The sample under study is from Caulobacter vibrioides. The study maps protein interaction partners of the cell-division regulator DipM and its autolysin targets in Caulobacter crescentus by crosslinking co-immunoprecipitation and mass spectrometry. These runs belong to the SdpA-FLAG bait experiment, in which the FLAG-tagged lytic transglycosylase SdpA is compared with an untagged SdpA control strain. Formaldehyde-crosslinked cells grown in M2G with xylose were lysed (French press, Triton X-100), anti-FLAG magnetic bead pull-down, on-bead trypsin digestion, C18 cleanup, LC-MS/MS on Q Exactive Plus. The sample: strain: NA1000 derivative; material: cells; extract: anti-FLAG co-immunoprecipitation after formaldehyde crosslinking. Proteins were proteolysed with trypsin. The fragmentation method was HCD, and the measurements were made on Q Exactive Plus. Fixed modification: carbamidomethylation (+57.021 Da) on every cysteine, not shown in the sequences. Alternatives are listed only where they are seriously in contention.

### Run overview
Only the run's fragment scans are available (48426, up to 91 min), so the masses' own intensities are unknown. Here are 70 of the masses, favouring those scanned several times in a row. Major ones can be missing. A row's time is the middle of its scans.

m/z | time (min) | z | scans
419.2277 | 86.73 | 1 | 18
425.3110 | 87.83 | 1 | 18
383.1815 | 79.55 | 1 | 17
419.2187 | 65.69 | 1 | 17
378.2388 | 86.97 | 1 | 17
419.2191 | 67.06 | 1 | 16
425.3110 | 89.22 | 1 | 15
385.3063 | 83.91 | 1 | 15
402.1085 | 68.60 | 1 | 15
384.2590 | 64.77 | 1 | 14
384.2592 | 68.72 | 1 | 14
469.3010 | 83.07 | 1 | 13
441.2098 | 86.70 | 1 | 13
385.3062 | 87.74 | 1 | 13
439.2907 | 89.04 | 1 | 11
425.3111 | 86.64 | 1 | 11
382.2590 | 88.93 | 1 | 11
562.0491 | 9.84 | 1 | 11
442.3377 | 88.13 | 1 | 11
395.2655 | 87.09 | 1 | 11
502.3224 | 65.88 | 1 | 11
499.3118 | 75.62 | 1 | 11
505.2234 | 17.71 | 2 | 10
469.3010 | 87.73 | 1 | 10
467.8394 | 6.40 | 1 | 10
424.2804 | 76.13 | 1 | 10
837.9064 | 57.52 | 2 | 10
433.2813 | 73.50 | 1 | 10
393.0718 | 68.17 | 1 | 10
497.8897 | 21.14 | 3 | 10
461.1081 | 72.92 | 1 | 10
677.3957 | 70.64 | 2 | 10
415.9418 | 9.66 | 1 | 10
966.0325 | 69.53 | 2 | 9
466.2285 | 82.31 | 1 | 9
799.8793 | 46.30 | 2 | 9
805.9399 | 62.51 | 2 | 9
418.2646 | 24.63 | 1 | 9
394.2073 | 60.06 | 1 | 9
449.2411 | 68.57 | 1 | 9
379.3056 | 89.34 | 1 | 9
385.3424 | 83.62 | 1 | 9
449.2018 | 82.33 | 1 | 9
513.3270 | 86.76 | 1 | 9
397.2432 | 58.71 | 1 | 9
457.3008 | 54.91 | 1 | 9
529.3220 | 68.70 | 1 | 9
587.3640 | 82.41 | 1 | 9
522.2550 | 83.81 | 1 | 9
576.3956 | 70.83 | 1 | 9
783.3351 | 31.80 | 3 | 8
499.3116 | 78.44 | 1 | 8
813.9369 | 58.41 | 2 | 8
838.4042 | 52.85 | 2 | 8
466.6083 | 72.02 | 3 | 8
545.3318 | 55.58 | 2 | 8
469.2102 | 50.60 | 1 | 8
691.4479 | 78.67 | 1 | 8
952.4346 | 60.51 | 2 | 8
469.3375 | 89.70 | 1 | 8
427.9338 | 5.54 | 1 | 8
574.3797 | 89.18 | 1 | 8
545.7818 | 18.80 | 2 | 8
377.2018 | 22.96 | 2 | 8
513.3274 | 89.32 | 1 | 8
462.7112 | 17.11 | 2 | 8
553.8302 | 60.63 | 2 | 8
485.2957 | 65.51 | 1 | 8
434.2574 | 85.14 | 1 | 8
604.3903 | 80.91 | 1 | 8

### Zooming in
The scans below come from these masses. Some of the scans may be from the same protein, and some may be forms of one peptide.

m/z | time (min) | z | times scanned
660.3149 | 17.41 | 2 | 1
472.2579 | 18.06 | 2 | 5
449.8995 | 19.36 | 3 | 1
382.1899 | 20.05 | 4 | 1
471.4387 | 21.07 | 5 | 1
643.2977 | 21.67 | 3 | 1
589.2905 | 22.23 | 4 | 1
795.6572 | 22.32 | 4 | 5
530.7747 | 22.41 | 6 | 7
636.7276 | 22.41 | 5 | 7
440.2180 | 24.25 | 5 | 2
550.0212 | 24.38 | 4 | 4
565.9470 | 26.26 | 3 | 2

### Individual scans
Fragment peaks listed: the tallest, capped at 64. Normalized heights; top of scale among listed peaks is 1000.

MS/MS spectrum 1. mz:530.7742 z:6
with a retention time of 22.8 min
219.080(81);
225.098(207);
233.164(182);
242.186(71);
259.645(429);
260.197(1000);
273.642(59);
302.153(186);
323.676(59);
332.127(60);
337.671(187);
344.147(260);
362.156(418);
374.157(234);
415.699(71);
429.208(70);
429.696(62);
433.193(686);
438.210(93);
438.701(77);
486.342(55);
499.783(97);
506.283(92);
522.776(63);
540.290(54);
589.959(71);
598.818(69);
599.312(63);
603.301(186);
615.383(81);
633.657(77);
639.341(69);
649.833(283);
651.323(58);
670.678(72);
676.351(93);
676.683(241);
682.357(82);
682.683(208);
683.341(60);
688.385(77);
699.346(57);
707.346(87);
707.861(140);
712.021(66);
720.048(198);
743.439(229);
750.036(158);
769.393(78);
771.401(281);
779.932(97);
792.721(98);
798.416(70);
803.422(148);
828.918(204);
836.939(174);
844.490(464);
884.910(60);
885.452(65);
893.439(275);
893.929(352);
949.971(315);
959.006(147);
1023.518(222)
ID: SHHALGANSFIEDKDTGELRRPHHVDLK
Assignment confidence: high
Assignments:
225.098 b2
242.186 y2-H2O
260.197 y2
273.642 b5 2+
302.153 b6 2+
337.671 b7 2+
344.147 b3-H2O
362.156 b3
429.208 b9-H2O 2+
429.696 b9-NH3 2+
433.193 b4
438.210 b9 2+
603.301 b6
639.341 y16 3+
682.357 y17 3+
720.048 y18 3+
836.939 y14 2+

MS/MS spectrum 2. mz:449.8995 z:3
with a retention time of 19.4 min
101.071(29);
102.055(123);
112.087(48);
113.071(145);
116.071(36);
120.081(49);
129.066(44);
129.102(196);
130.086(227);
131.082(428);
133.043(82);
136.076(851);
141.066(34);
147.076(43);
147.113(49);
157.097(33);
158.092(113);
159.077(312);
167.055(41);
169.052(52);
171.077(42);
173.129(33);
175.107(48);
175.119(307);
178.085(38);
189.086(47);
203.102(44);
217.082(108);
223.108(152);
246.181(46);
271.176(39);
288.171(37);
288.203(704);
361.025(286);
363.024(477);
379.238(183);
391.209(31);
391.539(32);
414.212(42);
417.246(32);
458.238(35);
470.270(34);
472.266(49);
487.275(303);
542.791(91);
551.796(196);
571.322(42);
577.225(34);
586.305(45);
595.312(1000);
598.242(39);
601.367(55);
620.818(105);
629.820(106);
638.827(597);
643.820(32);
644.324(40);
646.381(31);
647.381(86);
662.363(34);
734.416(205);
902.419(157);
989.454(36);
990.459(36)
ID: ASSETDRALELR
Assignment confidence: very high
Assignments:
102.055 imm(E)
112.087 imm(R-NH3)
131.082 a2
141.066 b2-H2O
158.092 y1-NH3
159.077 b2
175.119 y1
189.086 internal SE-CO
217.082 internal SE
271.176 y2-NH3
288.203 y2
379.238 y6 2+
417.246 y3
470.270 internal RALE
487.275 y8 2+
542.791 y9-H2O 2+
551.796 y9 2+
586.305 y10-H2O 2+
595.312 y10 2+
601.367 y5
629.820 y11-H2O 2+
638.827 y11 2+

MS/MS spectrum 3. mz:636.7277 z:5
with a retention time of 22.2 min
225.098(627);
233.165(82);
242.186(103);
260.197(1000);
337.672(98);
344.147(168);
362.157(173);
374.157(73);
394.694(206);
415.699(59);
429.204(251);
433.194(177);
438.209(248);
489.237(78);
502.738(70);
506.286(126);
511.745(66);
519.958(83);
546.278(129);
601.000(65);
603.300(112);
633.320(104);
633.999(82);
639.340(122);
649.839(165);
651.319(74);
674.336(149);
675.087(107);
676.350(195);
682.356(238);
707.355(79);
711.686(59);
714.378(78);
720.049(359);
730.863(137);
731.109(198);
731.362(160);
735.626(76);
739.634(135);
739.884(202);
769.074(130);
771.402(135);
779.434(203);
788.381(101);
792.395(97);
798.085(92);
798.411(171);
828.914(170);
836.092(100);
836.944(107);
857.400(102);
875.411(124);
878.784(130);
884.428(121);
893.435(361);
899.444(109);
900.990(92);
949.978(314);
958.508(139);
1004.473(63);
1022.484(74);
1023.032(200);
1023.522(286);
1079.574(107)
Same neutral mass as scan 1, in a different charge state. Shared peaks include scan 1's b6, b7 2+, b9 2+, y2, y14 2+, y16 3+, y17 3+ and y18 3+.
ID: SHHALGANSFIEDKDTGELRRPHHVDLK
Assignment confidence: very high
Assignments:
225.098 b2
242.186 y2-H2O
260.197 y2
337.672 b7 2+
344.147 b3-H2O
362.157 b3
394.694 b8 2+
429.204 b9-H2O 2+
433.194 b4
438.209 b9 2+
502.738 b10-H2O 2+
511.745 b10 2+
519.958 y13 3+
546.278 b5
601.000 y15 3+
603.300 b6
633.320 precursor-NH3 5+
639.340 y16 3+
674.336 b7
682.356 y17 3+
720.049 y18 3+
769.074 y19 3+
779.434 y13 2+
788.381 b8
798.085 y20 3+
836.092 y21 3+
836.944 y14 2+
857.400 b9-H2O
875.411 b9
878.784 y23 3+
900.990 y15 2+
958.508 y16 2+
1004.473 b10-H2O
1022.484 b10
1023.032 y17 2+
1079.574 y18 2+

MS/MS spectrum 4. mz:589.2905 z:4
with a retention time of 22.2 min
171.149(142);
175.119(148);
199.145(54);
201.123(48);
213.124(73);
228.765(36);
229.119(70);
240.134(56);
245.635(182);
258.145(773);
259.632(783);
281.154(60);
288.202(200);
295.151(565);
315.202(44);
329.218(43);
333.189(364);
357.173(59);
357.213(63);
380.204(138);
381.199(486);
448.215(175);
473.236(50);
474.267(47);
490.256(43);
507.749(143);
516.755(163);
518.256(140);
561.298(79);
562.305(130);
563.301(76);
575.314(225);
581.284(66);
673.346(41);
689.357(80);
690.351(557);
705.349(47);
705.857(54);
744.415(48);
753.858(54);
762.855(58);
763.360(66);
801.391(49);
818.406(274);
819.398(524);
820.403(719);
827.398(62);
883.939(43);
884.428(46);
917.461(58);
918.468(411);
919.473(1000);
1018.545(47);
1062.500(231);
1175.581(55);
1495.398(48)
ID: RSHHALGAN[+0.9840]SFIEDKDTGELR
Assignment confidence: very high
Assignments:
175.119 y1
259.632 b4 2+
288.202 y2
295.151 b5 2+
380.204 b7 2+
381.199 b3
473.236 b9 2+
474.267 y4
507.749 b10-H2O 2+
516.755 b10 2+
518.256 b4
575.314 y5
581.284 b11-H2O 2+
705.349 y12 2+
705.857 y12 2+ 13C
753.858 y13-H2O 2+
762.855 y13 2+
763.360 y13 2+ 13C
1062.500 y9
1175.581 y10

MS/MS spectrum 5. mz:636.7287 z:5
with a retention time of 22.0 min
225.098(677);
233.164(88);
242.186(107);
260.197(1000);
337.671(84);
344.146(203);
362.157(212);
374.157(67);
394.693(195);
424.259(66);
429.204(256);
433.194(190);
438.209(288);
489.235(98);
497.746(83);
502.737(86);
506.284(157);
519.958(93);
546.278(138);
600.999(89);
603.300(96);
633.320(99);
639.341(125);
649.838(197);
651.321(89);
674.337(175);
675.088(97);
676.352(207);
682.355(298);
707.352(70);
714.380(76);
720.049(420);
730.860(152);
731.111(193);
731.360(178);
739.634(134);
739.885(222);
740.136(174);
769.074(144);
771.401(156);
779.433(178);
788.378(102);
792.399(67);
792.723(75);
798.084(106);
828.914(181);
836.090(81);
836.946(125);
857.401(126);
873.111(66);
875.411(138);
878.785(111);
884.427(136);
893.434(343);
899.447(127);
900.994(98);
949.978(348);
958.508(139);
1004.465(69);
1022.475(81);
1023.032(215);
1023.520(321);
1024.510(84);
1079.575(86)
Same precursor as scan 3 and at about the same time. Shared peaks include that scan's y17 2+, y17 3+, y18 2+, y18 3+, y19 3+, y20 3+, y21 3+ and y23 3+.
ID: SHHALGANSFIEDKDTGELRRPHHVDLK
Assignment confidence: very high
Assignments:
225.098 b2
242.186 y2-H2O
260.197 y2
337.671 b7 2+
344.146 b3-H2O
362.157 b3
394.693 b8 2+
429.204 b9-H2O 2+
433.194 b4
438.209 b9 2+
502.737 b10-H2O 2+
519.958 y13 3+
546.278 b5
600.999 y15 3+
603.300 b6
633.320 precursor-NH3 5+
639.341 y16 3+
674.337 b7
682.355 y17 3+
720.049 y18 3+
769.074 y19 3+
779.433 y13 2+
788.378 b8
798.084 y20 3+
836.090 y21 3+
836.946 y14 2+
857.401 b9-H2O
875.411 b9
878.785 y23 3+
900.994 y15 2+
958.508 y16 2+
1004.465 b10-H2O
1022.475 b10
1023.032 y17 2+
1079.575 y18 2+

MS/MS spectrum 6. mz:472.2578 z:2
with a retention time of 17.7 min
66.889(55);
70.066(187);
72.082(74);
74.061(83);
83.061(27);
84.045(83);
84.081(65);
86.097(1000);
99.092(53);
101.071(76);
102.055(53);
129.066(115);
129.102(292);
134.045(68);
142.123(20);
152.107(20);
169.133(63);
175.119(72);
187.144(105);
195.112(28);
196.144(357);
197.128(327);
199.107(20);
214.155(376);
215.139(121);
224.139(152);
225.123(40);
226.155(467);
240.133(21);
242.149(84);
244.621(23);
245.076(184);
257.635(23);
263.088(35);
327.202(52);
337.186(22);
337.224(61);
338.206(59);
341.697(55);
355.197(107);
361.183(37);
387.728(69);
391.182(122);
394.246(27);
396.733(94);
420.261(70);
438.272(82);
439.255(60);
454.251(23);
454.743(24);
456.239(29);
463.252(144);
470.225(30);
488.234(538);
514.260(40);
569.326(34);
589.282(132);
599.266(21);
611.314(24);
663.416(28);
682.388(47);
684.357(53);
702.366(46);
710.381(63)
ID: QILTPKED
Assignment confidence: very high
Assignments:
70.066 imm(P)
74.061 imm(T)
84.045 imm(E-H2O)
84.081 imm(K-NH3)
86.097 imm(L/I)
101.071 a1
102.055 imm(E)
134.045 y1
187.144 internal LT-CO
197.128 internal LT-H2O
199.107 internal TP
214.155 a2
215.139 internal LT
224.139 b2-H2O
225.123 b2-NH3
226.155 internal PK
242.149 b2
244.621 y4 2+
245.076 y2-H2O
263.088 y2
327.202 internal TPK
337.186 internal PKE-H2O
337.224 b3-H2O
338.206 b3-NH3
355.197 internal PKE
391.182 y3
396.733 b7-H2O 2+
438.272 b4-H2O
439.255 b4-NH3
463.252 precursor-H2O 2+
470.225 y4-H2O
488.234 y4
589.282 y5
663.416 b6-H2O
684.357 y6-H2O
702.366 y6

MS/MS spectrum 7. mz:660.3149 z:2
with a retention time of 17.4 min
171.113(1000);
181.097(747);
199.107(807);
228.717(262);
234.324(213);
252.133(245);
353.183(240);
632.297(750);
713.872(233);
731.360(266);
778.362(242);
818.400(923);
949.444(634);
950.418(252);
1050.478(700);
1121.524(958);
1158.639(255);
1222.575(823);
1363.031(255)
ID: PTATMSVEAQER
Assignment confidence: very high
Assignments:
171.113 a2
181.097 b2-H2O
199.107 b2
252.133 b3-H2O
353.183 b4-H2O
632.297 y5
731.360 y6
818.400 y7
949.444 y8
1050.478 y9
1121.524 y10
1222.575 y11

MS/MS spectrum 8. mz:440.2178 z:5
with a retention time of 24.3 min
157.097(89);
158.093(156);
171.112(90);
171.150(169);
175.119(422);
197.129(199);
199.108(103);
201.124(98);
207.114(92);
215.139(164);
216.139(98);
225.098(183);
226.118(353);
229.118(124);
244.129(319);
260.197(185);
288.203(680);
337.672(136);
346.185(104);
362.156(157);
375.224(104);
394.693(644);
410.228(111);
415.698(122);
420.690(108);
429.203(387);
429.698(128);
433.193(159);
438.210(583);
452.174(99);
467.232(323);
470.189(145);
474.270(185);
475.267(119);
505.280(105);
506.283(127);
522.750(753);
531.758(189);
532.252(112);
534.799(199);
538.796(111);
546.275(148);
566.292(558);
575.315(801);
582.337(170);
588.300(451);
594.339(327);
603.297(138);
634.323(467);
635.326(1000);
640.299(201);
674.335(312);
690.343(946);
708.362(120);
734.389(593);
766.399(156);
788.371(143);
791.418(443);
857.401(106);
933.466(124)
Against scan 1, this peptide measures about 982.55 Da lighter. Recurring here: that scan's b2, b3, b4, b6, b7 2+ and b9 2+.
ID: SHHALGANSFIEDKDTGELR
Assignment confidence: very high
Assignments:
158.093 y1-NH3
171.112 internal LG
175.119 y1
225.098 b2
244.129 internal DK
288.203 y2
337.672 b7 2+
362.156 b3
394.693 b8 2+
429.203 b9-H2O 2+
429.698 b9-NH3 2+
433.193 b4
438.210 b9 2+
467.232 y8 2+
474.270 y4
522.750 y9-H2O 2+
531.758 y9 2+
532.252 y14 3+
546.275 b5
575.315 y5
588.300 y10 2+
603.297 b6
674.335 b7
690.343 y6
788.371 b8
857.401 b9-H2O
933.466 y8

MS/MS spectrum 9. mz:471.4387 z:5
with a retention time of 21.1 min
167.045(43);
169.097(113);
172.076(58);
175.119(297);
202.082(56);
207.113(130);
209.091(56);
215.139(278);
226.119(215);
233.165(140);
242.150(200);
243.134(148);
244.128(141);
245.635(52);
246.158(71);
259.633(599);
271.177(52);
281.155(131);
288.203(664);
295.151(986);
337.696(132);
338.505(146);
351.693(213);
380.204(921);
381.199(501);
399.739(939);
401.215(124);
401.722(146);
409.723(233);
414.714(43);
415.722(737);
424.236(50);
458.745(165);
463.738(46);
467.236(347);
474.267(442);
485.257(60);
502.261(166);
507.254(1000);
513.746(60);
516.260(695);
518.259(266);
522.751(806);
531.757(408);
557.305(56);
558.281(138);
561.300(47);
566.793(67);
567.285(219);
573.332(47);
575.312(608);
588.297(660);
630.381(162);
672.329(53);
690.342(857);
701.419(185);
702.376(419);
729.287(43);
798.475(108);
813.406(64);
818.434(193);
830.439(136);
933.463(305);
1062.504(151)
Against scan 4, this peptide measures about 0.98 Da lighter. Shared peaks include scan 4's b4 2+, b5 2+, b7 2+, y1, y2, y4, y5 and y9. Moved by the same mass, divided by the ion's charge: scan 4's b10 2+ to 516.260.
ID: RSHHALGANSFIEDKDTGELR
Assignment confidence: very high
Assignments:
175.119 y1
202.082 internal NS
215.139 internal IE-CO
242.150 internal ALG
243.134 internal IE
244.128 internal DK
259.633 b4 2+
271.177 y2-NH3
288.203 y2
295.151 b5 2+
351.693 b6 2+
380.204 b7 2+
381.199 b3
409.723 y7 2+
415.722 b8 2+
463.738 b9-H2O 2+
467.236 y8 2+
474.267 y4
507.254 b10-H2O 2+
516.260 b10 2+
518.259 b4
522.751 y9-H2O 2+
531.757 y9 2+
557.305 y5-H2O
575.312 y5
588.297 y10 2+
672.329 y6-H2O
690.342 y6
702.376 b6
813.406 b8-NH3
818.434 y7
830.439 b8
933.463 y8
1062.504 y9

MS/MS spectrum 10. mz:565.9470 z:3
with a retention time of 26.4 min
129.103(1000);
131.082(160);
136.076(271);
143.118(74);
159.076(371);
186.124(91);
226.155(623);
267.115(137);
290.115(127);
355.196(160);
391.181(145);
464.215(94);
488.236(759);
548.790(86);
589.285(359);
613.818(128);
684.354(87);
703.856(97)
Relative to scan 6, the neutral mass is about 752.32 Da heavier. The peaks in common include that scan's y3, y4 and y5.
ID: TGMYN[+0.9840]GKQILTPKED
Assignment confidence: moderate
Assignments:
131.082 a2
136.076 imm(Y)
159.076 b2
186.124 internal GK
226.155 internal PK
290.115 b3
355.196 internal PKE
391.181 y3
464.215 internal YN[+0.9840]GK
488.236 y4
589.285 y5
613.818 y11-NH3 2+
684.354 y6-H2O
703.856 y12 2+

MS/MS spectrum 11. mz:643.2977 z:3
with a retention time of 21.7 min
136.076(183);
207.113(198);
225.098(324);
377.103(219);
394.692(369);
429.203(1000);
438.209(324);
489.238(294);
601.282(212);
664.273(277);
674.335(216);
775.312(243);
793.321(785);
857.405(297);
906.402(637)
Against scan 8, this peptide measures about 269.18 Da lighter. The peaks in common include scan 8's b2, b7, b8 2+ and b9 2+. Shifted by that mass: scan 8's y8 to 664.273 (y6 here).
ID: SHHALGANSFIEDKDTGE
Assignment confidence: high
Assignments:
225.098 b2
394.692 b8 2+
429.203 b9-H2O 2+
438.209 b9 2+
664.273 y6
674.335 b7
775.312 y7-H2O
793.321 y7
857.405 b9-H2O
906.402 y8

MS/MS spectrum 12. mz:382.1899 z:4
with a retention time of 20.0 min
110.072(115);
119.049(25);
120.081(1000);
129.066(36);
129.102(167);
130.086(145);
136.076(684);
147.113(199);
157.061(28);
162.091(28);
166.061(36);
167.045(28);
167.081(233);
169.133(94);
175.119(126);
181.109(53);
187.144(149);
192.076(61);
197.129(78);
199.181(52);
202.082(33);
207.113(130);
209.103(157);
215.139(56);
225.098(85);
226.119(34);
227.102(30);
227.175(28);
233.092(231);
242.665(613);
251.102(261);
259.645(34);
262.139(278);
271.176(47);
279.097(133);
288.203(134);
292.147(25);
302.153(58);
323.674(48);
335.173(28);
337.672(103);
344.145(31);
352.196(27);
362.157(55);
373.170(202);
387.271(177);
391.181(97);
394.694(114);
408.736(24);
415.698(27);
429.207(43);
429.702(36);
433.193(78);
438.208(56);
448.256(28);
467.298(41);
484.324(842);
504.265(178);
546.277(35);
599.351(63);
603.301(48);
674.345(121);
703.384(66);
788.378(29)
Compared with scan 11, this peptide measures about 402.14 Da lighter. The peaks in common include scan 11's b2, b8 2+ and b9 2+. Moved by the same mass: that scan's y6 to 262.139 (y2 here), y7 to 391.181 (y3 here), y8 to 504.265 (y4 here).
ID: SHHALGANSFIEDK
Assignment confidence: very high
Assignments:
110.072 imm(H)
120.081 imm(F)
129.102 y1-H2O
130.086 y1-NH3
147.113 y1
225.098 b2
262.139 y2
302.153 b6 2+
337.672 b7 2+
344.145 b3-H2O
362.157 b3
373.170 y3-H2O
391.181 y3
394.694 b8 2+
429.207 b9-H2O 2+
433.193 b4
438.208 b9 2+
504.265 y4
546.277 b5
603.301 b6
788.378 b8

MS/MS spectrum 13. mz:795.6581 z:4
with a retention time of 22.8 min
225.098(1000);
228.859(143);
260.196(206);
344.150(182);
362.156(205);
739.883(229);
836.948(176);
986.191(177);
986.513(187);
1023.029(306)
Same neutral mass as scan 3, in a different charge state. Recurring here: scan 3's b2, b3, y2, y14 2+ and y17 2+.
ID: SHHALGANSFIEDKDTGELRRPHHVDLK
Assignment confidence: low
Assignments:
225.098 b2
260.196 y2
344.150 b3-H2O
362.156 b3
836.948 y14 2+
1023.029 y17 2+

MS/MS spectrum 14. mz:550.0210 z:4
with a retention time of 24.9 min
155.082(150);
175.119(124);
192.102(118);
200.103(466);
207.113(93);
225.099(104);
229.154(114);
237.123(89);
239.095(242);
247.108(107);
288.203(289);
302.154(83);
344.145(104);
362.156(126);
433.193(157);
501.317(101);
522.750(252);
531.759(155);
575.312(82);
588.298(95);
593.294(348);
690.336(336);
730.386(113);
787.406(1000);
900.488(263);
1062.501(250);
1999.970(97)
Same neutral mass as scan 8, in a different charge state. The peaks in common include scan 8's b3, b4, y1, y2, y5, y6, y9 2+ and y10 2+.
ID: SHHALGANSFIEDKDTGELR
Assignment confidence: very high
Assignments:
175.119 y1
225.099 b2
288.203 y2
302.154 b6 2+
344.145 b3-H2O
362.156 b3
433.193 b4
522.750 y9-H2O 2+
531.759 y9 2+
575.312 y5
588.298 y10 2+
690.336 y6
1062.501 y9
Probable second peptide in the scan: GAALGNDVNLR, 2+, precursor 550.30. Ions: b3 200.103, y4 501.317, y6 730.386, y7 787.406, y8 900.488

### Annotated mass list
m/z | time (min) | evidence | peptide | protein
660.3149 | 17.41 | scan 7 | PTATMSVEAQER | dksA
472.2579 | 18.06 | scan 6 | QILTPKED | rpmF
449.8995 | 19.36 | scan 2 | ASSETDRALELR | dksA
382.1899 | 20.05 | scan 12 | SHHALGANSFIEDK | rpmF
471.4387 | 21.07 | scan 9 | RSHHALGANSFIEDKDTGELR | rpmF
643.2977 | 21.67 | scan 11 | SHHALGANSFIEDKDTGE | rpmF
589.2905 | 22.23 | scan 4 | RSHHALGAN[+0.9840]SFIEDKDTGELR | rpmF
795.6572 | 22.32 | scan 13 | SHHALGANSFIEDKDTGELRRPHHVDLK (uncertain) | rpmF, if the peptide is right
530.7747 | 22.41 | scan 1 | SHHALGANSFIEDKDTGELRRPHHVDLK | rpmF
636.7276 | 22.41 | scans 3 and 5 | SHHALGANSFIEDKDTGELRRPHHVDLK | rpmF
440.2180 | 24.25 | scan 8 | SHHALGANSFIEDKDTGELR | rpmF
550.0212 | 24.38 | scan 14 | SHHALGANSFIEDKDTGELR | rpmF
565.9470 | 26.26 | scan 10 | TGMYN[+0.9840]GKQILTPKED (uncertain) | rpmF, if the peptide is right

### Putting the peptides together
- Scans 1, 3, 4, 5, 6, 8, 9, 11, 12 and 14: 6 peptides of Large ribosomal subunit protein bL32 (rpmF, B8GW65). These scans cover residues 17-45 and 53-60 of its 60 residues. Scans 10 and 13 may belong here too.
- Scans 2 and 7: 2 peptides of RNA polymerase-binding transcription factor DksA (dksA, B8H0C0). These scans cover residues 66-77 and 120-131 of its 142 residues.